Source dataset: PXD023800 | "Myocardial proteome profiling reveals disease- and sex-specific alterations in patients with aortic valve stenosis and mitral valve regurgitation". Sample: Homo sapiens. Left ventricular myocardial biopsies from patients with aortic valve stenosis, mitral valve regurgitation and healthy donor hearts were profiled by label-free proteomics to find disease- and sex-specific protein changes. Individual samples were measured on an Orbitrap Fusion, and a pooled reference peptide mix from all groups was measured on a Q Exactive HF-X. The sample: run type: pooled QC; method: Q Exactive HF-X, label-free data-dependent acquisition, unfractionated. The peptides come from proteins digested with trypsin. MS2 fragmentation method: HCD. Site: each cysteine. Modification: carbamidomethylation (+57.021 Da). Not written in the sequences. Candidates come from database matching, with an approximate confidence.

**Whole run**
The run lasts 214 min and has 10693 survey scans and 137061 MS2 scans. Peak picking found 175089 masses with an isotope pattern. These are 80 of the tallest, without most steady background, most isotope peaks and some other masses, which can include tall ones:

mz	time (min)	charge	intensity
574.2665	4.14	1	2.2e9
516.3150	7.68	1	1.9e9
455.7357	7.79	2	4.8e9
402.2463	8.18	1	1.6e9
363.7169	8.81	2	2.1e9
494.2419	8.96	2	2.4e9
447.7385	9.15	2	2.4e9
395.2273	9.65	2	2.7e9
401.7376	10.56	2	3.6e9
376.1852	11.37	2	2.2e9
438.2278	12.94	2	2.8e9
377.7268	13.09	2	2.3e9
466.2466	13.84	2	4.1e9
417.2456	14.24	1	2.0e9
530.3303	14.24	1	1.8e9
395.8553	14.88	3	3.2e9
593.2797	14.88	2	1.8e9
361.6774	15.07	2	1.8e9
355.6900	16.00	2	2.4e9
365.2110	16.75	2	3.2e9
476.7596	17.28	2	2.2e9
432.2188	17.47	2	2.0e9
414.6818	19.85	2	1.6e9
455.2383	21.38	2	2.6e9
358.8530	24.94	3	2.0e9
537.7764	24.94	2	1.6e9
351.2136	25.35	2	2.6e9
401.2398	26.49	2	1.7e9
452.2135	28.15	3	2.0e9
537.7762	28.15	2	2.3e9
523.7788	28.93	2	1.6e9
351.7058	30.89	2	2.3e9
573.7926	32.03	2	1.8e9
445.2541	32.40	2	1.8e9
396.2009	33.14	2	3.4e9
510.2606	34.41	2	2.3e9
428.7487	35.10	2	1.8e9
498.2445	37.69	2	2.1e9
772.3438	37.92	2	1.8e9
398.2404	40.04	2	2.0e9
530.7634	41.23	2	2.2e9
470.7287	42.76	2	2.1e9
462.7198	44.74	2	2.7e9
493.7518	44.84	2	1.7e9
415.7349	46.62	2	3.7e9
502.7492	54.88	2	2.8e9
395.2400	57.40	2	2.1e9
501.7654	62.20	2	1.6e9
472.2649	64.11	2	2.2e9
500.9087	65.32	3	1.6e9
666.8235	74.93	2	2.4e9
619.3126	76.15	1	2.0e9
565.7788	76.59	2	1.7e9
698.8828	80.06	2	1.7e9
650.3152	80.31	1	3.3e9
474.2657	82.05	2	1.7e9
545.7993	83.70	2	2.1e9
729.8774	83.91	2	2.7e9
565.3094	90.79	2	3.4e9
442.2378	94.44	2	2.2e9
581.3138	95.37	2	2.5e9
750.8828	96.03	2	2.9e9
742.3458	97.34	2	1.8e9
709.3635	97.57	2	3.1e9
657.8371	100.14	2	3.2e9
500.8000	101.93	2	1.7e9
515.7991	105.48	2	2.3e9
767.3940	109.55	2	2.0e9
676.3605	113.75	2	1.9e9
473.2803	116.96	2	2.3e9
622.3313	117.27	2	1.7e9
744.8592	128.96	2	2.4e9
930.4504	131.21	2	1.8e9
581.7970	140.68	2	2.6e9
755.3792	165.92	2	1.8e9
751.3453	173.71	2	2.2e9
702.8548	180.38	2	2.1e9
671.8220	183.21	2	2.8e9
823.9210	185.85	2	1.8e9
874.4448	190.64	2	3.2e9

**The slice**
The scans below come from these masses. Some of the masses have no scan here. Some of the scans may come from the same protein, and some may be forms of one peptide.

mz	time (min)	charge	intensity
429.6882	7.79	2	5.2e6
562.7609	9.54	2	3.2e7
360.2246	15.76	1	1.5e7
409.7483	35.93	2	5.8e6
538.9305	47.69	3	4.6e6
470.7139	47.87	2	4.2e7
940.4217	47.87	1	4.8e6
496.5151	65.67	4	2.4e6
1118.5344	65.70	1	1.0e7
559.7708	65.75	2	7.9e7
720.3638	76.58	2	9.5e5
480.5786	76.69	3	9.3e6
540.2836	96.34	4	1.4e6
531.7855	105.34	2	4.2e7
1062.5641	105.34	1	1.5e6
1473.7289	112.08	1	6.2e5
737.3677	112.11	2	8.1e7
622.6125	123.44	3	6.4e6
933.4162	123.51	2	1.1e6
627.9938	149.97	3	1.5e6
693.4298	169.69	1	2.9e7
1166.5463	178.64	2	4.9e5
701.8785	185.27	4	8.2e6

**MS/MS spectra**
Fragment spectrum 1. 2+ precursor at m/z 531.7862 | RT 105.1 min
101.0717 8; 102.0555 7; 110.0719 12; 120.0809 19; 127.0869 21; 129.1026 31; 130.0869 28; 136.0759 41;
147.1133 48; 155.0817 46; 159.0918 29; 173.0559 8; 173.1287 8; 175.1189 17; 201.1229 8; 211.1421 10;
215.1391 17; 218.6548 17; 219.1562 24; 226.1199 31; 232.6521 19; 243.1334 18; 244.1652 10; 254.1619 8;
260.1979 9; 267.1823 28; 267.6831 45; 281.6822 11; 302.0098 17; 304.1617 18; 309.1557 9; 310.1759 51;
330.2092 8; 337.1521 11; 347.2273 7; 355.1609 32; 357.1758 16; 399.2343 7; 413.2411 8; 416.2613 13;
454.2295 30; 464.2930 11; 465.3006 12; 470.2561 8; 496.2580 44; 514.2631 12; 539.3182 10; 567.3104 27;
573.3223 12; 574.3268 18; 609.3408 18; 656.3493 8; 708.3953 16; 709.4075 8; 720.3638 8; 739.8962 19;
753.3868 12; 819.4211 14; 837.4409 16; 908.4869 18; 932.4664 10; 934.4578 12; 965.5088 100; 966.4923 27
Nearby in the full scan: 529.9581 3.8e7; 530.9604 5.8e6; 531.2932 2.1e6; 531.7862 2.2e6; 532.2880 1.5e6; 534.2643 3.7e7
Assignment: PGAEVIWYK (0.99)
Protein: Titin (TTN, Q8WZ42)
Fragment matches:
101.0717 8 n/a; 102.0555 7 imm(E); 110.0719 12 n/a; 120.0809 19 n/a; 127.0869 21 a2+; 129.1026 31 y1-H2O+; 130.0869 28 y1-NH3+; 136.0759 41 imm(Y);
147.1133 48 y1+; 155.0817 46 b2+; 159.0918 29 imm(W); 173.0559 8 n/a; 173.1287 8 n/a; 175.1189 17 n/a; 201.1229 8 n/a; 211.1421 10 n/a;
215.1391 17 n/a; 218.6548 17 n/a; 219.1562 24 n/a; 226.1199 31 b3+; 232.6521 19 n/a; 243.1334 18 n/a; 244.1652 10 n/a; 254.1619 8 n/a;
260.1979 9 n/a; 267.1823 28 n/a; 267.6831 45 n/a; 281.6822 11 n/a; 302.0098 17 n/a; 304.1617 18 n/a; 309.1557 9 n/a; 310.1759 51 y2+;
330.2092 8 n/a; 337.1521 11 b4-H2O+; 347.2273 7 n/a; 355.1609 32 b4+; 357.1758 16 int GAEV; 399.2343 7 n/a; 413.2411 8 int AEVI; 416.2613 13 n/a;
454.2295 30 b5+; 464.2930 11 n/a; 465.3006 12 n/a; 470.2561 8 n/a; 496.2580 44 y3+; 514.2631 12 n/a; 539.3182 10 a6+; 567.3104 27 b6+;
573.3223 12 n/a; 574.3268 18 n/a; 609.3408 18 y4+; 656.3493 8 n/a; 708.3953 16 y5+; 709.4075 8 n/a; 720.3638 8 n/a; 739.8962 19 n/a;
753.3868 12 b7+; 819.4211 14 n/a; 837.4409 16 y6+; 908.4869 18 y7+; 932.4664 10 n/a; 934.4578 12 n/a; 965.5088 100 y8+; 966.4923 27 n/a

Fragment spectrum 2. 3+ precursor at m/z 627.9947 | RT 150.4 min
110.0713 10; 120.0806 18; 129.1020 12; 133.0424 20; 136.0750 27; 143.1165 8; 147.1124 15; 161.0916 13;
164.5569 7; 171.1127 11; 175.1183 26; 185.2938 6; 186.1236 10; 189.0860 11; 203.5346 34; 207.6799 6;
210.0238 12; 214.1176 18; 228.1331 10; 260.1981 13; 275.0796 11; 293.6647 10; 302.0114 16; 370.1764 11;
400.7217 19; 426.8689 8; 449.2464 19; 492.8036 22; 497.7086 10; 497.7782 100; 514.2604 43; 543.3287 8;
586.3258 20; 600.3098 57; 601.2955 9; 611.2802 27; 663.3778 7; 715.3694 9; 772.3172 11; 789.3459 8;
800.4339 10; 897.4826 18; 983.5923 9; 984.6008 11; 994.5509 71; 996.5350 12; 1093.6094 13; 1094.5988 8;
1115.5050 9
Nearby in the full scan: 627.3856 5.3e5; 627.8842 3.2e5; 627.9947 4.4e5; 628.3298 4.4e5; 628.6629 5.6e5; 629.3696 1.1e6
Assignment: TSCNLNVVPPHVEFLR (0.90)
Protein: Titin (TTN, Q8WZ42)
Fragment matches:
110.0713 10 imm(H); 120.0806 18 imm(F); 129.1020 12 n/a; 133.0424 20 imm(C(cam)); 136.0750 27 n/a; 143.1165 8 n/a; 147.1124 15 n/a; 161.0916 13 a2+;
164.5569 7 n/a; 171.1127 11 n/a; 175.1183 26 y1+; 185.2938 6 n/a; 186.1236 10 int NV-CO; 189.0860 11 b2+; 203.5346 34 n/a; 207.6799 6 n/a;
210.0238 12 n/a; 214.1176 18 int NV; 228.1331 10 int NL; 260.1981 13 n/a; 275.0796 11 int CN; 293.6647 10 n/a; 302.0114 16 n/a; 370.1764 11 n/a;
400.7217 19 y6++; 426.8689 8 n/a; 449.2464 19 y7++; 492.8036 22 n/a; 497.7086 10 n/a; 497.7782 100 y8++; 514.2604 43 n/a; 543.3287 8 n/a;
586.3258 20 n/a; 600.3098 57 n/a; 601.2955 9 b11-H2O++; 611.2802 27 n/a; 663.3778 7 y5+; 715.3694 9 n/a; 772.3172 11 b7-NH3+; 789.3459 8 b7+;
800.4339 10 y6+; 897.4826 18 y7+; 983.5923 9 n/a; 984.6008 11 n/a; 994.5509 71 y8+; 996.5350 12 n/a; 1093.6094 13 y9+; 1094.5988 8 n/a;
1115.5050 9 n/a

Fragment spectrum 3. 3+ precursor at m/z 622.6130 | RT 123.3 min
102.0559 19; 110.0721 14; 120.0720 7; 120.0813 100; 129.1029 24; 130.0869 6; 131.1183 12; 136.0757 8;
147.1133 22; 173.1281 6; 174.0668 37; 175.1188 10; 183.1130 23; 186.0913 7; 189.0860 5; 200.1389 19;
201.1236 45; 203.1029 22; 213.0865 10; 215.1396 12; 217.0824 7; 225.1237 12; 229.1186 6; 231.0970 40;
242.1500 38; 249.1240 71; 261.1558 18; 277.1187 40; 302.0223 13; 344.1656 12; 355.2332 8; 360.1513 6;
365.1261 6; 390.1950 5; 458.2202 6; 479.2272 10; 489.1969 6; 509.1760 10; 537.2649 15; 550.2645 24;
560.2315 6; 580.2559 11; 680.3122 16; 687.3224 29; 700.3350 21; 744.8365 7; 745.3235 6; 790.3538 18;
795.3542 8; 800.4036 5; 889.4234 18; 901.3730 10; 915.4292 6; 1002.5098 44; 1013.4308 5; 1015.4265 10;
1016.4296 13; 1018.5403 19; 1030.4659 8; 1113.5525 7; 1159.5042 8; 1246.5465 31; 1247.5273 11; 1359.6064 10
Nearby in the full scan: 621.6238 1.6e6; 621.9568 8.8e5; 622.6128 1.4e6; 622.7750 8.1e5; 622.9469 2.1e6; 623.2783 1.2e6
Assignment: FETEISEDDIHANW[Dioxidation]K (0.85); or another sequence or form (0.15)
Protein: Titin (TTN, Q8WZ42)
Fragment matches:
102.0559 19 imm(E); 110.0721 14 imm(H); 120.0720 7 n/a; 120.0813 100 imm(F); 129.1029 24 y1-H2O+; 130.0869 6 y1-NH3+; 131.1183 12 n/a; 136.0757 8 n/a;
147.1133 22 y1+; 173.1281 6 int IS-CO; 174.0668 37 n/a; 175.1188 10 n/a; 183.1130 23 int IS-H2O; 186.0913 7 n/a; 189.0860 5 int SE-CO; 200.1389 19 n/a;
201.1236 45 int IS; 203.1029 22 int ET-CO; 213.0865 10 int ET-H2O; 215.1396 12 n/a; 217.0824 7 int SE; 225.1237 12 n/a; 229.1186 6 int DI; 231.0970 40 int ET;
242.1500 38 n/a; 249.1240 71 a2+; 261.1558 18 n/a; 277.1187 40 b2+; 302.0223 13 n/a; 344.1656 12 y5++; 355.2332 8 n/a; 360.1513 6 b3-H2O+;
365.1261 6 n/a; 390.1950 5 n/a; 458.2202 6 y7++; 479.2272 10 y3+; 489.1969 6 b4-H2O+; 509.1760 10 n/a; 537.2649 15 n/a; 550.2645 24 y4+;
560.2315 6 n/a; 580.2559 11 y9++; 680.3122 16 y11++; 687.3224 29 y5+; 700.3350 21 n/a; 744.8365 7 y12++; 745.3235 6 n/a; 790.3538 18 n/a;
795.3542 8 y13++; 800.4036 5 y6+; 889.4234 18 n/a; 901.3730 10 n/a; 915.4292 6 y7+; 1002.5098 44 n/a; 1013.4308 5 y8-NH3+; 1015.4265 10 n/a;
1016.4296 13 n/a; 1018.5403 19 n/a; 1030.4659 8 y8+; 1113.5525 7 n/a; 1159.5042 8 y9+; 1246.5465 31 y10+; 1247.5273 11 n/a; 1359.6064 10 y11+

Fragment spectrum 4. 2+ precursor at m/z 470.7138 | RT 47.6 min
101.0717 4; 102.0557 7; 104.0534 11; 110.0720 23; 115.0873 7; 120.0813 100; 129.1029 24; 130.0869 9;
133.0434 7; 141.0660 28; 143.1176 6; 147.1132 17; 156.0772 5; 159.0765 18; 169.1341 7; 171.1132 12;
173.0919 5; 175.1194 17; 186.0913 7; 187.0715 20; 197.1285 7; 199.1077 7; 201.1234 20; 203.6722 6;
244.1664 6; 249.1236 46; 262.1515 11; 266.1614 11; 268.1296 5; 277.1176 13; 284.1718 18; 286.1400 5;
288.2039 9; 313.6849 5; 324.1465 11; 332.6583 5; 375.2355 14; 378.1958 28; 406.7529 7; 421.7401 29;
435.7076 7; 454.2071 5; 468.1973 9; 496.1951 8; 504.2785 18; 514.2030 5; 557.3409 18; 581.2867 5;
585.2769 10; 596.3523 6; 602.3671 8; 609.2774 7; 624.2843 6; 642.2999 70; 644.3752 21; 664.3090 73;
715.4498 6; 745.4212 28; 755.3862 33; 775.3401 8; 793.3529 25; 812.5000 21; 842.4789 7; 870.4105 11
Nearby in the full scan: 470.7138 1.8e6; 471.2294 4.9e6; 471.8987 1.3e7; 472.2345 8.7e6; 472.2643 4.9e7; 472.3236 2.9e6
Assignment: FECELSR (0.99)
Protein: Titin (TTN, Q8WZ42)
Fragment matches:
101.0717 4 n/a; 102.0557 7 imm(E); 104.0534 11 n/a; 110.0720 23 n/a; 115.0873 7 n/a; 120.0813 100 imm(F); 129.1029 24 n/a; 130.0869 9 n/a;
133.0434 7 imm(C(cam)); 141.0660 28 n/a; 143.1176 6 n/a; 147.1132 17 n/a; 156.0772 5 n/a; 159.0765 18 n/a; 169.1341 7 n/a; 171.1132 12 n/a;
173.0919 5 n/a; 175.1194 17 y1+; 186.0913 7 n/a; 187.0715 20 n/a; 197.1285 7 n/a; 199.1077 7 n/a; 201.1234 20 n/a; 203.6722 6 n/a;
244.1664 6 n/a; 249.1236 46 a2+; 262.1515 11 y2+; 266.1614 11 n/a; 268.1296 5 n/a; 277.1176 13 b2+; 284.1718 18 n/a; 286.1400 5 n/a;
288.2039 9 n/a; 313.6849 5 n/a; 324.1465 11 y5-NH3++; 332.6583 5 y5++; 375.2355 14 y3+; 378.1958 28 n/a; 406.7529 7 n/a; 421.7401 29 n/a;
435.7076 7 n/a; 454.2071 5 n/a; 468.1973 9 n/a; 496.1951 8 n/a; 504.2785 18 y4+; 514.2030 5 n/a; 557.3409 18 n/a; 581.2867 5 n/a;
585.2769 10 n/a; 596.3523 6 n/a; 602.3671 8 n/a; 609.2774 7 n/a; 624.2843 6 n/a; 642.2999 70 n/a; 644.3752 21 n/a; 664.3090 73 y5+;
715.4498 6 n/a; 745.4212 28 n/a; 755.3862 33 n/a; 775.3401 8 y6-H2O+; 793.3529 25 y6+; 812.5000 21 n/a; 842.4789 7 n/a; 870.4105 11 n/a

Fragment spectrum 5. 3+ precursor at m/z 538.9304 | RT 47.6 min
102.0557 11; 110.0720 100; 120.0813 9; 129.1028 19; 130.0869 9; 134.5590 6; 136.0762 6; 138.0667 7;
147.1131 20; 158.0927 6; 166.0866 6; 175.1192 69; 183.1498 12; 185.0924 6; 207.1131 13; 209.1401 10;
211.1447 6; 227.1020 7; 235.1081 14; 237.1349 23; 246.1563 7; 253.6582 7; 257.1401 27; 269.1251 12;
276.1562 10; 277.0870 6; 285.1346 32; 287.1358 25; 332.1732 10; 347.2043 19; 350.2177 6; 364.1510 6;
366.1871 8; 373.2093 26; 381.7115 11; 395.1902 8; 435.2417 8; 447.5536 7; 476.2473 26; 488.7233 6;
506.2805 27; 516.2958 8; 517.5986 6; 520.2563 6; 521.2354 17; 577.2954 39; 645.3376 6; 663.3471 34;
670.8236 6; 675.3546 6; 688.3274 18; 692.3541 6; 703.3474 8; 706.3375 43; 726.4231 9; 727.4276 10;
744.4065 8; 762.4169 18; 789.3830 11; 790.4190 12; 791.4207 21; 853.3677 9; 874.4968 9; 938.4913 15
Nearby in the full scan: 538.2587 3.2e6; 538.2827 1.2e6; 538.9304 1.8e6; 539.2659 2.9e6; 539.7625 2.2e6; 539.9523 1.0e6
Assignment: PLHSVEVM[Oxidation]ETETAR (0.99)
Protein: Titin (TTN, Q8WZ42)
Fragment matches:
102.0557 11 imm(E); 110.0720 100 imm(H); 120.0813 9 n/a; 129.1028 19 n/a; 130.0869 9 n/a; 134.5590 6 n/a; 136.0762 6 n/a; 138.0667 7 n/a;
147.1131 20 n/a; 158.0927 6 y1-NH3+; 166.0866 6 n/a; 175.1192 69 y1+; 183.1498 12 a2+; 185.0924 6 n/a; 207.1131 13 n/a; 209.1401 10 n/a;
211.1447 6 b2+; 227.1020 7 n/a; 235.1081 14 n/a; 237.1349 23 n/a; 246.1563 7 y2+; 253.6582 7 n/a; 257.1401 27 n/a; 269.1251 12 n/a;
276.1562 10 n/a; 277.0870 6 int M[Oxidation]E; 285.1346 32 n/a; 287.1358 25 n/a; 332.1732 10 b6++; 347.2043 19 y3+; 350.2177 6 n/a; 364.1510 6 n/a;
366.1871 8 n/a; 373.2093 26 n/a; 381.7115 11 b7++; 395.1902 8 n/a; 435.2417 8 n/a; 447.5536 7 n/a; 476.2473 26 y4+; 488.7233 6 n/a;
506.2805 27 n/a; 516.2958 8 b5-H2O+; 517.5986 6 parent-CH4SO+++; 520.2563 6 n/a; 521.2354 17 n/a; 577.2954 39 y5+; 645.3376 6 b6-H2O+; 663.3471 34 b6+;
670.8236 6 n/a; 675.3546 6 n/a; 688.3274 18 y6-H2O+; 692.3541 6 n/a; 703.3474 8 n/a; 706.3375 43 y6+; 726.4231 9 n/a; 727.4276 10 n/a;
744.4065 8 b7-H2O+; 762.4169 18 b7+; 789.3830 11 n/a; 790.4190 12 n/a; 791.4207 21 n/a; 853.3677 9 y7+; 874.4968 9 n/a; 938.4913 15 n/a

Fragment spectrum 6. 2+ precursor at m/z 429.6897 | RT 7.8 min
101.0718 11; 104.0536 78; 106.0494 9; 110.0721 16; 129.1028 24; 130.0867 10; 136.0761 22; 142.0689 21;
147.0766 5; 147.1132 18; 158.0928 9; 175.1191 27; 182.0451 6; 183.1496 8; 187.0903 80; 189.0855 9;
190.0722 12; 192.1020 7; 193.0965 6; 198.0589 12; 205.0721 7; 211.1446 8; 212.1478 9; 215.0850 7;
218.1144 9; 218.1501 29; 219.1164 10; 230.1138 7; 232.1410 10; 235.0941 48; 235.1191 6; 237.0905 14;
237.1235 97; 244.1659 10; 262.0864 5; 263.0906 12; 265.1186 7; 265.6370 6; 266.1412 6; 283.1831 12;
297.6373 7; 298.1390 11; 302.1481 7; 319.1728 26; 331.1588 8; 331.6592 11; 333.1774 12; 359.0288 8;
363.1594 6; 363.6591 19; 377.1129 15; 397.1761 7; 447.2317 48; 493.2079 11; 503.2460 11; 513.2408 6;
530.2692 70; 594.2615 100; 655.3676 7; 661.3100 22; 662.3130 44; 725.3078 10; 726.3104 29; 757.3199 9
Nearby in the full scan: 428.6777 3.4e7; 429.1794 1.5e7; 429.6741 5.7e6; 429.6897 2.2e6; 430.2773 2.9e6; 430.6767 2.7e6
Assignment: TYTCDAK (0.90)
Protein: Titin (TTN, Q8WZ42)
Fragment matches:
101.0718 11 n/a; 104.0536 78 n/a; 106.0494 9 n/a; 110.0721 16 n/a; 129.1028 24 y1-H2O+; 130.0867 10 y1-NH3+; 136.0761 22 imm(Y); 142.0689 21 n/a;
147.0766 5 n/a; 147.1132 18 y1+; 158.0928 9 n/a; 175.1191 27 n/a; 182.0451 6 n/a; 183.1496 8 n/a; 187.0903 80 n/a; 189.0855 9 n/a;
190.0722 12 n/a; 192.1020 7 n/a; 193.0965 6 n/a; 198.0589 12 n/a; 205.0721 7 n/a; 211.1446 8 n/a; 212.1478 9 n/a; 215.0850 7 n/a;
218.1144 9 n/a; 218.1501 29 y2+; 219.1164 10 n/a; 230.1138 7 n/a; 232.1410 10 n/a; 235.0941 48 n/a; 235.1191 6 n/a; 237.0905 14 n/a;
237.1235 97 a2+; 244.1659 10 n/a; 262.0864 5 n/a; 263.0906 12 n/a; 265.1186 7 b2+; 265.6370 6 n/a; 266.1412 6 n/a; 283.1831 12 n/a;
297.6373 7 n/a; 298.1390 11 n/a; 302.1481 7 n/a; 319.1728 26 n/a; 331.1588 8 n/a; 331.6592 11 n/a; 333.1774 12 y3+; 359.0288 8 n/a;
363.1594 6 n/a; 363.6591 19 n/a; 377.1129 15 int TCD; 397.1761 7 n/a; 447.2317 48 n/a; 493.2079 11 y4+; 503.2460 11 n/a; 513.2408 6 n/a;
530.2692 70 n/a; 594.2615 100 y5+; 655.3676 7 n/a; 661.3100 22 n/a; 662.3130 44 n/a; 725.3078 10 n/a; 726.3104 29 n/a; 757.3199 9 y6+

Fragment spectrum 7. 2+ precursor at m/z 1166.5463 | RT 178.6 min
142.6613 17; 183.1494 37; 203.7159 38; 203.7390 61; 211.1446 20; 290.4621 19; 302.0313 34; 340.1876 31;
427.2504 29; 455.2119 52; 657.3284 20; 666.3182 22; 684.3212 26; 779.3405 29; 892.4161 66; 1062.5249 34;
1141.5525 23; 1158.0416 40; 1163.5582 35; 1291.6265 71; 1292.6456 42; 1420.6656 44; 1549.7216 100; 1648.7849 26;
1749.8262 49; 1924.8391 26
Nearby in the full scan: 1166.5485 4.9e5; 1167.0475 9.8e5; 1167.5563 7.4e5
Assignment: PLEDQTVEEGATAVLECEVSR (0.90)
Protein: Titin (TTN, Q8WZ42)
Fragment matches:
142.6613 17 n/a; 183.1494 37 a2+; 203.7159 38 n/a; 203.7390 61 n/a; 211.1446 20 b2+; 290.4621 19 n/a; 302.0313 34 n/a; 340.1876 31 b3+;
427.2504 29 n/a; 455.2119 52 b4+; 657.3284 20 n/a; 666.3182 22 b6-H2O+; 684.3212 26 b6+; 779.3405 29 y6+; 892.4161 66 y7+; 1062.5249 34 y9+;
1141.5525 23 n/a; 1158.0416 40 parent-NH3++; 1163.5582 35 y10+; 1291.6265 71 y12+; 1292.6456 42 n/a; 1420.6656 44 y13+; 1549.7216 100 y14+; 1648.7849 26 y15+;
1749.8262 49 y16+; 1924.8391 26 n/a

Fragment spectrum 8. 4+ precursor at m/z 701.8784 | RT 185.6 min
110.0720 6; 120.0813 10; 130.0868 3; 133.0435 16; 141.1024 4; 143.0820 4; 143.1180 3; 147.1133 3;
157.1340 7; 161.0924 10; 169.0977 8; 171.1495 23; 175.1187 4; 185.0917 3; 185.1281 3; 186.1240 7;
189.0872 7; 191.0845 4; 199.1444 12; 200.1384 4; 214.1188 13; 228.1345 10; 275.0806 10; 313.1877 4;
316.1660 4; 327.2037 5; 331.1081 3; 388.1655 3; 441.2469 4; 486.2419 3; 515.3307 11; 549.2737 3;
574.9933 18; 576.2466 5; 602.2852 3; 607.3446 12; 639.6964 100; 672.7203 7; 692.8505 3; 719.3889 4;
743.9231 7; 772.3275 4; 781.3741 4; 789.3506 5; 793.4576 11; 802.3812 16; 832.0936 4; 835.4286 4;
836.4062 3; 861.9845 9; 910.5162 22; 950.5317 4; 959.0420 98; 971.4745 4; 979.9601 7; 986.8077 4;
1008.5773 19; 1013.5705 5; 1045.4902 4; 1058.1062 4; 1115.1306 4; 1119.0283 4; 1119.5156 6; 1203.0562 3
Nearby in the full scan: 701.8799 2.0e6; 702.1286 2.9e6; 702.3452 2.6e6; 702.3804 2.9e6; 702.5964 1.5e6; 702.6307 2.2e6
Relative to scan 2, the neutral mass is about 922.52 Da heavier. Shared peaks include that scan's b2+, b7+ and y1+. Moved by the same mass, divided by the ion's charge: that scan's y6++ to 861.9845 (y14++ here), y7++ to 910.5162 (y15++ here), y8++ to 959.0420 (y16++ here).
Assignment: TSCNLNVVPPHVEFLRPLTDLQVR (0.90)
Protein: Titin (TTN, Q8WZ42)
Fragment matches:
110.0720 6 imm(H); 120.0813 10 imm(F); 130.0868 3 n/a; 133.0435 16 imm(C(cam)); 141.1024 4 n/a; 143.0820 4 n/a; 143.1180 3 n/a; 147.1133 3 n/a;
157.1340 7 n/a; 161.0924 10 a2+; 169.0977 8 n/a; 171.1495 23 int VV-CO; 175.1187 4 y1+; 185.0917 3 n/a; 185.1281 3 n/a; 186.1240 7 int NV-CO;
189.0872 7 b2+; 191.0845 4 n/a; 199.1444 12 int VV; 200.1384 4 int NL-CO; 214.1188 13 int NV; 228.1345 10 int NL; 275.0806 10 int CN; 313.1877 4 int NVV;
316.1660 4 n/a; 327.2037 5 int LNV; 331.1081 3 b3-H2O+; 388.1655 3 int CNL; 441.2469 4 int NLNV; 486.2419 3 n/a; 515.3307 11 y4+; 549.2737 3 n/a;
574.9933 18 y14+++; 576.2466 5 b5+; 602.2852 3 n/a; 607.3446 12 y15+++; 639.6964 100 y16+++; 672.7203 7 y17+++; 692.8505 3 n/a; 719.3889 4 n/a;
743.9231 7 y12++; 772.3275 4 b7-NH3+; 781.3741 4 n/a; 789.3506 5 b7+; 793.4576 11 y13++; 802.3812 16 n/a; 832.0936 4 n/a; 835.4286 4 n/a;
836.4062 3 n/a; 861.9845 9 y14++; 910.5162 22 y15++; 950.5317 4 y16-NH3++; 959.0420 98 y16++; 971.4745 4 n/a; 979.9601 7 n/a; 986.8077 4 n/a;
1008.5773 19 y17++; 1013.5705 5 n/a; 1045.4902 4 n/a; 1058.1062 4 y18++; 1115.1306 4 y19++; 1119.0283 4 n/a; 1119.5156 6 n/a; 1203.0562 3 n/a

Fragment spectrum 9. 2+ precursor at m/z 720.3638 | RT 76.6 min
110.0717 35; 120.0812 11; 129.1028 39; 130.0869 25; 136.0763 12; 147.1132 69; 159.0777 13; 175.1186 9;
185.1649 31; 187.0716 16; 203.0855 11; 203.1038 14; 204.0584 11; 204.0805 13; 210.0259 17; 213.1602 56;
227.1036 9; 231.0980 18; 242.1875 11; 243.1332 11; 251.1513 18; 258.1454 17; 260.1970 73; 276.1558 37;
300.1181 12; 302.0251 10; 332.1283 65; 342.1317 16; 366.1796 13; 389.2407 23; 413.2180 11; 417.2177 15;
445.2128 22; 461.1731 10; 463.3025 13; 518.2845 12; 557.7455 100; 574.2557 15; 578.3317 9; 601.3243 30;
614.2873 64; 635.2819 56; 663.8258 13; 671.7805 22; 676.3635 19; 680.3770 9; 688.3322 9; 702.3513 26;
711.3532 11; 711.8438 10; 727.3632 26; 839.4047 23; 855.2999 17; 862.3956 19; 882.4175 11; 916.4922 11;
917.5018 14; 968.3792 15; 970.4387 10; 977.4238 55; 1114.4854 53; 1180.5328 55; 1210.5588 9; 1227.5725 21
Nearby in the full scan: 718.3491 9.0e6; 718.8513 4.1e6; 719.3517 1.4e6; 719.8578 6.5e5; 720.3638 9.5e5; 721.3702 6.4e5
Assignment: LVIHDCTPEDIK (0.99)
Protein: Titin (TTN, Q8WZ42)
Fragment matches:
110.0717 35 imm(H); 120.0812 11 n/a; 129.1028 39 y1-H2O+; 130.0869 25 y1-NH3+; 136.0763 12 n/a; 147.1132 69 y1+; 159.0777 13 n/a; 175.1186 9 n/a;
185.1649 31 a2+; 187.0716 16 n/a; 203.0855 11 n/a; 203.1038 14 n/a; 204.0584 11 n/a; 204.0805 13 n/a; 210.0259 17 n/a; 213.1602 56 b2+;
227.1036 9 int PE; 231.0980 18 n/a; 242.1875 11 y2-H2O+; 243.1332 11 n/a; 251.1513 18 int IH; 258.1454 17 n/a; 260.1970 73 y2+; 276.1558 37 n/a;
300.1181 12 n/a; 302.0251 10 n/a; 332.1283 65 n/a; 342.1317 16 int PED; 366.1796 13 int IHD; 389.2407 23 n/a; 413.2180 11 n/a; 417.2177 15 n/a;
445.2128 22 n/a; 461.1731 10 n/a; 463.3025 13 b4+; 518.2845 12 n/a; 557.7455 100 y9++; 574.2557 15 n/a; 578.3317 9 b5+; 601.3243 30 y5+;
614.2873 64 y10++; 635.2819 56 n/a; 663.8258 13 y11++; 671.7805 22 n/a; 676.3635 19 n/a; 680.3770 9 n/a; 688.3322 9 n/a; 702.3513 26 n/a;
711.3532 11 parent-H2O++; 711.8438 10 parent-NH3++; 727.3632 26 n/a; 839.4047 23 b7+; 855.2999 17 n/a; 862.3956 19 y7+; 882.4175 11 n/a; 916.4922 11 n/a;
917.5018 14 n/a; 968.3792 15 n/a; 970.4387 10 n/a; 977.4238 55 y8+; 1114.4854 53 y9+; 1180.5328 55 b10+; 1210.5588 9 n/a; 1227.5725 21 y10+

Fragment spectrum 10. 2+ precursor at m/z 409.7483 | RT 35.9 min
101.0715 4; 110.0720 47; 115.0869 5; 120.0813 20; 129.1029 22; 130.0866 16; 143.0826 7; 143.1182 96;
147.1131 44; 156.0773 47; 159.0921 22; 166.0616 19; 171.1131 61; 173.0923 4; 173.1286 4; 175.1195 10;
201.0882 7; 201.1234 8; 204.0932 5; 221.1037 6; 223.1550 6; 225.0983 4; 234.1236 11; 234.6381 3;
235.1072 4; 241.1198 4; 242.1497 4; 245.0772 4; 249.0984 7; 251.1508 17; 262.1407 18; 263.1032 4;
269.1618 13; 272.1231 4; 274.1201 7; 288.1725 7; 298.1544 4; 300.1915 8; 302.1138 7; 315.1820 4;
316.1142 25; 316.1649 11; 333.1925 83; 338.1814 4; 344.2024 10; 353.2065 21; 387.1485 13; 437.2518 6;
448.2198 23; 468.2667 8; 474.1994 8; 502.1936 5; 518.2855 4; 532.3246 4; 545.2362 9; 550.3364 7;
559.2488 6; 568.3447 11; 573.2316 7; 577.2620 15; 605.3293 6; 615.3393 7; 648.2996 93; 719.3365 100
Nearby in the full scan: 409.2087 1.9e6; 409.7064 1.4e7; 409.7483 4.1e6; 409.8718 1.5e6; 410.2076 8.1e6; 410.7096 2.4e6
Assignment: IHSLVLH (0.90)
Protein: Titin (TTN, Q8WZ42)
Fragment matches:
101.0715 4 n/a; 110.0720 47 imm(H); 115.0869 5 n/a; 120.0813 20 n/a; 129.1029 22 n/a; 130.0866 16 n/a; 143.0826 7 n/a; 143.1182 96 n/a;
147.1131 44 n/a; 156.0773 47 y1+; 159.0921 22 n/a; 166.0616 19 n/a; 171.1131 61 n/a; 173.0923 4 n/a; 173.1286 4 n/a; 175.1195 10 n/a;
201.0882 7 n/a; 201.1234 8 n/a; 204.0932 5 n/a; 221.1037 6 n/a; 223.1550 6 a2+; 225.0983 4 n/a; 234.1236 11 n/a; 234.6381 3 n/a;
235.1072 4 n/a; 241.1198 4 n/a; 242.1497 4 n/a; 245.0772 4 n/a; 249.0984 7 n/a; 251.1508 17 b2+; 262.1407 18 n/a; 263.1032 4 n/a;
269.1618 13 y2+; 272.1231 4 n/a; 274.1201 7 n/a; 288.1725 7 n/a; 298.1544 4 n/a; 300.1915 8 n/a; 302.1138 7 n/a; 315.1820 4 n/a;
316.1142 25 n/a; 316.1649 11 n/a; 333.1925 83 n/a; 338.1814 4 b3+; 344.2024 10 y6-H2O++; 353.2065 21 y6++; 387.1485 13 n/a; 437.2518 6 n/a;
448.2198 23 n/a; 468.2667 8 n/a; 474.1994 8 n/a; 502.1936 5 n/a; 518.2855 4 n/a; 532.3246 4 b5-H2O+; 545.2362 9 n/a; 550.3364 7 b5+;
559.2488 6 n/a; 568.3447 11 y5+; 573.2316 7 n/a; 577.2620 15 n/a; 605.3293 6 n/a; 615.3393 7 n/a; 648.2996 93 n/a; 719.3365 100 n/a

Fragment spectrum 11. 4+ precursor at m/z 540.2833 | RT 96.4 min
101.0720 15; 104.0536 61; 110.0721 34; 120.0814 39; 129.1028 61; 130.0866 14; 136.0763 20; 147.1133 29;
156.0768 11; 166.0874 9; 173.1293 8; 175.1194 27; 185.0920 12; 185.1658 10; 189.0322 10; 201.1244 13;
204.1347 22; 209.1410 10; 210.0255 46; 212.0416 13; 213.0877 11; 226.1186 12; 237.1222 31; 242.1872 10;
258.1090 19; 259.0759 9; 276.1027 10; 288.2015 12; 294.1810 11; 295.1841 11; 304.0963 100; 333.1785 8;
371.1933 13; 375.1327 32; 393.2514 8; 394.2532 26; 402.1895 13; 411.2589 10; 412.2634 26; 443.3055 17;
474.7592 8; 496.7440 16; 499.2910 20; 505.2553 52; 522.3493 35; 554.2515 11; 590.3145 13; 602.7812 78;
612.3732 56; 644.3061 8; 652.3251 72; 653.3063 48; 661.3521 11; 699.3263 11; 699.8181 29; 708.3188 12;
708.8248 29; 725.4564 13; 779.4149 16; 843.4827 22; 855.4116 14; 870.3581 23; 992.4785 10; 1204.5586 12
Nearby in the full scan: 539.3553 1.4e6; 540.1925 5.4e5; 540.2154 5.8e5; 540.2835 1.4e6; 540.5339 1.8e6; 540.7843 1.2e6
Assignment: LKGEALLQTPDCEIKEEGK (0.99)
Protein: Titin (TTN, Q8WZ42)
Fragment matches:
101.0720 15 imm(Q); 104.0536 61 n/a; 110.0721 34 n/a; 120.0814 39 n/a; 129.1028 61 y1-H2O+; 130.0866 14 y1-NH3+; 136.0763 20 n/a; 147.1133 29 y1+;
156.0768 11 n/a; 166.0874 9 n/a; 173.1293 8 n/a; 175.1194 27 n/a; 185.0920 12 n/a; 185.1658 10 n/a; 189.0322 10 n/a; 201.1244 13 n/a;
204.1347 22 y2+; 209.1410 10 n/a; 210.0255 46 n/a; 212.0416 13 n/a; 213.0877 11 n/a; 226.1186 12 n/a; 237.1222 31 n/a; 242.1872 10 b2+;
258.1090 19 int GEA; 259.0759 9 n/a; 276.1027 10 n/a; 288.2015 12 n/a; 294.1810 11 n/a; 295.1841 11 n/a; 304.0963 100 n/a; 333.1785 8 y3+;
371.1933 13 int GEAL; 375.1327 32 n/a; 393.2514 8 n/a; 394.2532 26 n/a; 402.1895 13 y10+++; 411.2589 10 n/a; 412.2634 26 n/a; 443.3055 17 n/a;
474.7592 8 n/a; 496.7440 16 y8++; 499.2910 20 b5+; 505.2553 52 n/a; 522.3493 35 n/a; 554.2515 11 y9++; 590.3145 13 y5+; 602.7812 78 y10++;
612.3732 56 b6+; 644.3061 8 y11-H2O++; 652.3251 72 b17+++; 653.3063 48 y11++; 661.3521 11 n/a; 699.3263 11 n/a; 699.8181 29 n/a; 708.3188 12 n/a;
708.8248 29 y12-NH3++; 725.4564 13 b7+; 779.4149 16 n/a; 843.4827 22 n/a; 855.4116 14 n/a; 870.3581 23 n/a; 992.4785 10 y8+; 1204.5586 12 y10+

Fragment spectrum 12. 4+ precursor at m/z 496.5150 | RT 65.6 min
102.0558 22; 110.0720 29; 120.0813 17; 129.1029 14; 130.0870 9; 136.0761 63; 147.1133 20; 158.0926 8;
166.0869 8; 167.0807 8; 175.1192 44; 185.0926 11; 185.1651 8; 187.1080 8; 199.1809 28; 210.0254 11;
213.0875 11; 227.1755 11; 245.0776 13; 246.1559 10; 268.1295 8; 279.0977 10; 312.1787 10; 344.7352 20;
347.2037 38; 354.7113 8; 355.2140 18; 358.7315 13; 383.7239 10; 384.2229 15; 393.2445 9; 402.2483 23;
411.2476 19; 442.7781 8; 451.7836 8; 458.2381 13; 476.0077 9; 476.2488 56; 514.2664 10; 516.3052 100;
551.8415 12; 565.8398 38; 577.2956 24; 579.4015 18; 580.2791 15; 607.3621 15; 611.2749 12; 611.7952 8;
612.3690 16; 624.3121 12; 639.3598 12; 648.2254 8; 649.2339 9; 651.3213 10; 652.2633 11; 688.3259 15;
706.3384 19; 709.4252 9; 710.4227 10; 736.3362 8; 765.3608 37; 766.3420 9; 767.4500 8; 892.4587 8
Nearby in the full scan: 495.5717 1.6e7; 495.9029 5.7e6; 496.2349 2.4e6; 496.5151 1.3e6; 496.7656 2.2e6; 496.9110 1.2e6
Against scan 5, the neutral mass is about 368.26 Da heavier. Recurring here: that scan's y1+, y2+, y3+, y4+, y5+ and y6+. Moved by the same mass, divided by the ion's charge: scan 5's b2+ to 579.4015 (b5+ here), b6++ to 516.3052 (b9++ here), b7++ to 565.8398 (b10++ here).
Assignment: LVRPLHSVEVM[Oxidation]ETETAR (0.99)
Protein: Titin (TTN, Q8WZ42)
Fragment matches:
102.0558 22 imm(E); 110.0720 29 imm(H); 120.0813 17 n/a; 129.1029 14 n/a; 130.0870 9 n/a; 136.0761 63 n/a; 147.1133 20 n/a; 158.0926 8 y1-NH3+;
166.0869 8 n/a; 167.0807 8 n/a; 175.1192 44 y1+; 185.0926 11 n/a; 185.1651 8 a2+; 187.1080 8 int SV; 199.1809 28 n/a; 210.0254 11 n/a;
213.0875 11 n/a; 227.1755 11 n/a; 245.0776 13 n/a; 246.1559 10 y2+; 268.1295 8 n/a; 279.0977 10 n/a; 312.1787 10 n/a; 344.7352 20 n/a;
347.2037 38 y3+; 354.7113 8 n/a; 355.2140 18 n/a; 358.7315 13 b6++; 383.7239 10 n/a; 384.2229 15 n/a; 393.2445 9 b7-H2O++; 402.2483 23 b7++;
411.2476 19 n/a; 442.7781 8 b8-H2O++; 451.7836 8 b8++; 458.2381 13 y4-H2O+; 476.0077 9 n/a; 476.2488 56 y4+; 514.2664 10 n/a; 516.3052 100 b9++;
551.8415 12 n/a; 565.8398 38 b10++; 577.2956 24 y5+; 579.4015 18 b5+; 580.2791 15 n/a; 607.3621 15 n/a; 611.2749 12 n/a; 611.7952 8 n/a;
612.3690 16 n/a; 624.3121 12 n/a; 639.3598 12 b11++; 648.2254 8 n/a; 649.2339 9 n/a; 651.3213 10 n/a; 652.2633 11 n/a; 688.3259 15 y6-H2O+;
706.3384 19 y6+; 709.4252 9 n/a; 710.4227 10 n/a; 736.3362 8 n/a; 765.3608 37 n/a; 766.3420 9 n/a; 767.4500 8 n/a; 892.4587 8 n/a

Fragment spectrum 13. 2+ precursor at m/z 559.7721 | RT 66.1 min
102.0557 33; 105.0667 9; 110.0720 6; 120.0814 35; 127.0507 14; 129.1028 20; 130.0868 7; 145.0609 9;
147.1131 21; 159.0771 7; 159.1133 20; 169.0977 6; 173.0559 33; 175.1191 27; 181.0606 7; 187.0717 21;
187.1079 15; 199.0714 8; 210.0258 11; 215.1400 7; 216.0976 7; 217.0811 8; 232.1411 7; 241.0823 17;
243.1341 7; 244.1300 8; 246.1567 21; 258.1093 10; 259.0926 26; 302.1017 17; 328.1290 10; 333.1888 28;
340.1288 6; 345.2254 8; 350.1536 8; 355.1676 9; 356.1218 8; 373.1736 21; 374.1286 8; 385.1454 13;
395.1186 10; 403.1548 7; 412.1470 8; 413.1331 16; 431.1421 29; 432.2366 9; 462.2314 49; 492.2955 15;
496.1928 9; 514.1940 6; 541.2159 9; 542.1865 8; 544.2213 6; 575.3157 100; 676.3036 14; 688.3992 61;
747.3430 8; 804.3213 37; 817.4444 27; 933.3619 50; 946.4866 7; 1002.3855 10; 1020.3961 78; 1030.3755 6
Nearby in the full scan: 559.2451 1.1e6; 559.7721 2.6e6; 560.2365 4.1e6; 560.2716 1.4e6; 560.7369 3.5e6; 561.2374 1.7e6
Assignment: GDEEIIETGR (0.99)
Protein: Titin (TTN, Q8WZ42)
Fragment matches:
102.0557 33 imm(E); 105.0667 9 n/a; 110.0720 6 n/a; 120.0814 35 n/a; 127.0507 14 n/a; 129.1028 20 n/a; 130.0868 7 n/a; 145.0609 9 a2+;
147.1131 21 n/a; 159.0771 7 n/a; 159.1133 20 n/a; 169.0977 6 n/a; 173.0559 33 b2+; 175.1191 27 y1+; 181.0606 7 n/a; 187.0717 21 n/a;
187.1079 15 n/a; 199.0714 8 n/a; 210.0258 11 n/a; 215.1400 7 n/a; 216.0976 7 n/a; 217.0811 8 n/a; 232.1411 7 y2+; 241.0823 17 n/a;
243.1341 7 n/a; 244.1300 8 n/a; 246.1567 21 n/a; 258.1093 10 n/a; 259.0926 26 n/a; 302.1017 17 b3+; 328.1290 10 n/a; 333.1888 28 y3+;
340.1288 6 n/a; 345.2254 8 n/a; 350.1536 8 n/a; 355.1676 9 n/a; 356.1218 8 n/a; 373.1736 21 n/a; 374.1286 8 n/a; 385.1454 13 n/a;
395.1186 10 n/a; 403.1548 7 n/a; 412.1470 8 n/a; 413.1331 16 b4-H2O+; 431.1421 29 b4+; 432.2366 9 n/a; 462.2314 49 y4+; 492.2955 15 n/a;
496.1928 9 n/a; 514.1940 6 n/a; 541.2159 9 n/a; 542.1865 8 n/a; 544.2213 6 b5+; 575.3157 100 y5+; 676.3036 14 n/a; 688.3992 61 y6+;
747.3430 8 n/a; 804.3213 37 n/a; 817.4444 27 y7+; 933.3619 50 n/a; 946.4866 7 y8+; 1002.3855 10 n/a; 1020.3961 78 n/a; 1030.3755 6 n/a

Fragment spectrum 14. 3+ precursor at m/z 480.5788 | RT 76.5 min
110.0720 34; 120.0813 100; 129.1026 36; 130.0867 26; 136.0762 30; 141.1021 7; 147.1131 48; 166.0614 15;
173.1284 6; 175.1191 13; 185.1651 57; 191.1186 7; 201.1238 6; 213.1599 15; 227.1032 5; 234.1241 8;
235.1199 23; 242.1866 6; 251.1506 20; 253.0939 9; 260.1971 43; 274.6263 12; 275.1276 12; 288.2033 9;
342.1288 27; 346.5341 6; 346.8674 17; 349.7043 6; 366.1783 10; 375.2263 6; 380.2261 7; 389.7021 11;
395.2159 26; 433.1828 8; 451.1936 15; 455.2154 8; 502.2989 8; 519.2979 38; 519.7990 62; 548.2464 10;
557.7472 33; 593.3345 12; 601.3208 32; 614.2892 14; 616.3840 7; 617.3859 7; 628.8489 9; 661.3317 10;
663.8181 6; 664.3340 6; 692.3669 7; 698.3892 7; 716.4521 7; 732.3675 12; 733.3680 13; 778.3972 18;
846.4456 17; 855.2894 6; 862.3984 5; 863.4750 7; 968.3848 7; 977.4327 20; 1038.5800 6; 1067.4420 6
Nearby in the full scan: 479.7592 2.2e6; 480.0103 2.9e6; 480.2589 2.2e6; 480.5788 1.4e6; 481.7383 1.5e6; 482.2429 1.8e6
Same neutral mass as scan 9, at another charge and at about the same time. The peaks in common include scan 9's y1+, y2+, y5+, y7+, y8+, y9++, y10++ and y11++.
Assignment: LVIHDCTPEDIK (0.99)
Protein: Titin (TTN, Q8WZ42)
Fragment matches:
110.0720 34 imm(H); 120.0813 100 n/a; 129.1026 36 y1-H2O+; 130.0867 26 y1-NH3+; 136.0762 30 n/a; 141.1021 7 n/a; 147.1131 48 y1+; 166.0614 15 n/a;
173.1284 6 n/a; 175.1191 13 n/a; 185.1651 57 a2+; 191.1186 7 n/a; 201.1238 6 n/a; 213.1599 15 b2+; 227.1032 5 n/a; 234.1241 8 n/a;
235.1199 23 n/a; 242.1866 6 y2-H2O+; 251.1506 20 n/a; 253.0939 9 n/a; 260.1971 43 y2+; 274.6263 12 n/a; 275.1276 12 n/a; 288.2033 9 n/a;
342.1288 27 int PED; 346.5341 6 n/a; 346.8674 17 n/a; 349.7043 6 n/a; 366.1783 10 int IHD; 375.2263 6 y3+; 380.2261 7 n/a; 389.7021 11 n/a;
395.2159 26 n/a; 433.1828 8 n/a; 451.1936 15 n/a; 455.2154 8 int PEDI; 502.2989 8 n/a; 519.2979 38 n/a; 519.7990 62 n/a; 548.2464 10 n/a;
557.7472 33 y9++; 593.3345 12 n/a; 601.3208 32 y5+; 614.2892 14 y10++; 616.3840 7 n/a; 617.3859 7 n/a; 628.8489 9 n/a; 661.3317 10 n/a;
663.8181 6 y11++; 664.3340 6 n/a; 692.3669 7 n/a; 698.3892 7 n/a; 716.4521 7 n/a; 732.3675 12 n/a; 733.3680 13 n/a; 778.3972 18 n/a;
846.4456 17 n/a; 855.2894 6 n/a; 862.3984 5 y7+; 863.4750 7 n/a; 968.3848 7 n/a; 977.4327 20 y8+; 1038.5800 6 n/a; 1067.4420 6 n/a

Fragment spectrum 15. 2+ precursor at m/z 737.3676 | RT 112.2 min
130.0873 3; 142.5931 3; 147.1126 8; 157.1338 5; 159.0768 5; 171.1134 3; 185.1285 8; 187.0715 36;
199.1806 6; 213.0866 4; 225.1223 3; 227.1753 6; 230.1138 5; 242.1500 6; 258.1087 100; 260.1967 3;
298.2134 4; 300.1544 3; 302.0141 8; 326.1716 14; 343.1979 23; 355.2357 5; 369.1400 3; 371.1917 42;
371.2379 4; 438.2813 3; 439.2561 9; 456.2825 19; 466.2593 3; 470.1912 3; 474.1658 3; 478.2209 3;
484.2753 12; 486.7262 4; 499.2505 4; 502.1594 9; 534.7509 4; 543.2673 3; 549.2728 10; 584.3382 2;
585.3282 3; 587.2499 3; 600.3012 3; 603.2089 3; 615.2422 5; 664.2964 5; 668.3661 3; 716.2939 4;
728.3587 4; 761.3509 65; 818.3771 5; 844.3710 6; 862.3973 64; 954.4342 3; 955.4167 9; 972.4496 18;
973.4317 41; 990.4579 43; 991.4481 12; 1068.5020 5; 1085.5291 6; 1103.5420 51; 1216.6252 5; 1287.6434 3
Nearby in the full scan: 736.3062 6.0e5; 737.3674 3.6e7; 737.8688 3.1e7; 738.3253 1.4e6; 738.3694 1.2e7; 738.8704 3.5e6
Assignment: GEALLQTPDCEIK (0.99)
Protein: Titin (TTN, Q8WZ42)
Fragment matches:
130.0873 3 y1-NH3+; 142.5931 3 n/a; 147.1126 8 y1+; 157.1338 5 int AL-CO; 159.0768 5 a2+; 171.1134 3 n/a; 185.1285 8 int AL; 187.0715 36 b2+;
199.1806 6 int LL-CO; 213.0866 4 int PD; 225.1223 3 n/a; 227.1753 6 int LL; 230.1138 5 a3+; 242.1500 6 int LQ; 258.1087 100 b3+; 260.1967 3 y2+;
298.2134 4 int ALL; 300.1544 3 n/a; 302.0141 8 n/a; 326.1716 14 n/a; 343.1979 23 a4+; 355.2357 5 int LLQ; 369.1400 3 n/a; 371.1917 42 b4+;
371.2379 4 n/a; 438.2813 3 n/a; 439.2561 9 n/a; 456.2825 19 a5+; 466.2593 3 n/a; 470.1912 3 n/a; 474.1658 3 int TPDC; 478.2209 3 n/a;
484.2753 12 b5+; 486.7262 4 y8-H2O++; 499.2505 4 n/a; 502.1594 9 int PDCE; 534.7509 4 n/a; 543.2673 3 y9-H2O++; 549.2728 10 y4+; 584.3382 2 n/a;
585.3282 3 n/a; 587.2499 3 n/a; 600.3012 3 y10-NH3++; 603.2089 3 n/a; 615.2422 5 int PDCEI; 664.2964 5 y5+; 668.3661 3 n/a; 716.2939 4 n/a;
728.3587 4 parent-H2O++; 761.3509 65 y6+; 818.3771 5 n/a; 844.3710 6 n/a; 862.3973 64 y7+; 954.4342 3 n/a; 955.4167 9 n/a; 972.4496 18 y8-H2O+;
973.4317 41 y8-NH3+; 990.4579 43 y8+; 991.4481 12 n/a; 1068.5020 5 n/a; 1085.5291 6 y9-H2O+; 1103.5420 51 y9+; 1216.6252 5 y10+; 1287.6434 3 n/a

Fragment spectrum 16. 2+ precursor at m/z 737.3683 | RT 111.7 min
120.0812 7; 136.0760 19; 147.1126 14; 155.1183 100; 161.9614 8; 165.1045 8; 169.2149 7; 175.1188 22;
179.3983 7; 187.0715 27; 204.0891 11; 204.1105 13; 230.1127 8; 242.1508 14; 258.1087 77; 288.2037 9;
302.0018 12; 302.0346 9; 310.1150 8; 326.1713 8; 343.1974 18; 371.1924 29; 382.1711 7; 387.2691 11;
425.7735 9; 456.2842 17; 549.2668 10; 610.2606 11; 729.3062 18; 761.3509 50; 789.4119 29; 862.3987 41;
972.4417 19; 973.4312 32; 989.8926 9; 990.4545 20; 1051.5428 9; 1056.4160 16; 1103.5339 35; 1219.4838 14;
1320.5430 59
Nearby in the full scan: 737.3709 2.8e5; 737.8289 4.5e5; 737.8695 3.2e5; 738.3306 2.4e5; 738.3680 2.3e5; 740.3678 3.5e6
The same precursor as scan 15. The peaks in common include scan 15's b3+, b4+, y1+, y4+, y6+, y7+, y8+ and y9+.
Assignment: GEALLQTPDCEIK (0.99)
Protein: Titin (TTN, Q8WZ42)
Fragment matches:
120.0812 7 n/a; 136.0760 19 n/a; 147.1126 14 y1+; 155.1183 100 n/a; 161.9614 8 n/a; 165.1045 8 n/a; 169.2149 7 n/a; 175.1188 22 n/a;
179.3983 7 n/a; 187.0715 27 b2+; 204.0891 11 n/a; 204.1105 13 n/a; 230.1127 8 a3+; 242.1508 14 int LQ; 258.1087 77 b3+; 288.2037 9 n/a;
302.0018 12 n/a; 302.0346 9 n/a; 310.1150 8 n/a; 326.1713 8 n/a; 343.1974 18 a4+; 371.1924 29 b4+; 382.1711 7 n/a; 387.2691 11 n/a;
425.7735 9 n/a; 456.2842 17 int LLQT; 549.2668 10 y4+; 610.2606 11 n/a; 729.3062 18 n/a; 761.3509 50 y6+; 789.4119 29 n/a; 862.3987 41 y7+;
972.4417 19 y8-H2O+; 973.4312 32 y8-NH3+; 989.8926 9 n/a; 990.4545 20 y8+; 1051.5428 9 n/a; 1056.4160 16 n/a; 1103.5339 35 y9+; 1219.4838 14 n/a;
1320.5430 59 n/a

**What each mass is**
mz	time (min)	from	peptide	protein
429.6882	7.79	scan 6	TYTCDAK	TTN
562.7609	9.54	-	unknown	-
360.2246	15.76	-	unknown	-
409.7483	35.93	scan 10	IHSLVLH	TTN
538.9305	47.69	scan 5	PLHSVEVM[Oxidation]ETETAR	TTN
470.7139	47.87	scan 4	FECELSR	TTN
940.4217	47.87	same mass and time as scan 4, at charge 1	FECELSR	TTN
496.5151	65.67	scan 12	LVRPLHSVEVM[Oxidation]ETETAR	TTN
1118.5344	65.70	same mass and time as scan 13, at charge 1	GDEEIIETGR	TTN
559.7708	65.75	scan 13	GDEEIIETGR	TTN
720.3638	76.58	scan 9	LVIHDCTPEDIK	TTN
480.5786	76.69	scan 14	LVIHDCTPEDIK	TTN
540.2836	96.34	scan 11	LKGEALLQTPDCEIKEEGK	TTN
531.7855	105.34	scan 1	PGAEVIWYK	TTN
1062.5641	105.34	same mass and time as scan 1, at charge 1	PGAEVIWYK	TTN
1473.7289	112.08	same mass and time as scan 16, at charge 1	GEALLQTPDCEIK	TTN
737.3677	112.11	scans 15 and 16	GEALLQTPDCEIK	TTN
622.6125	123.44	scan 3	FETEISEDDIHANW[Dioxidation]K	TTN
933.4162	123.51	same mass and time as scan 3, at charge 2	FETEISEDDIHANW[Dioxidation]K	TTN
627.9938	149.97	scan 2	TSCNLNVVPPHVEFLR	TTN
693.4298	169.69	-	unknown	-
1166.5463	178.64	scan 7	PLEDQTVEEGATAVLECEVSR	TTN
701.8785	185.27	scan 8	TSCNLNVVPPHVEFLRPLTDLQVR	TTN

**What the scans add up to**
- Scans 1, 2, 3, 4, 5, 6, 7, 8, 9, 10, 11, 12, 13, 14, 15 and 16: 14 peptides of Titin (TTN, Q8WZ42). These scans cover residues 13036-13093, 13217-13237, 13268-13286, 13290-13313, 13320-13326 and 13416-13434 of its 34350 residues.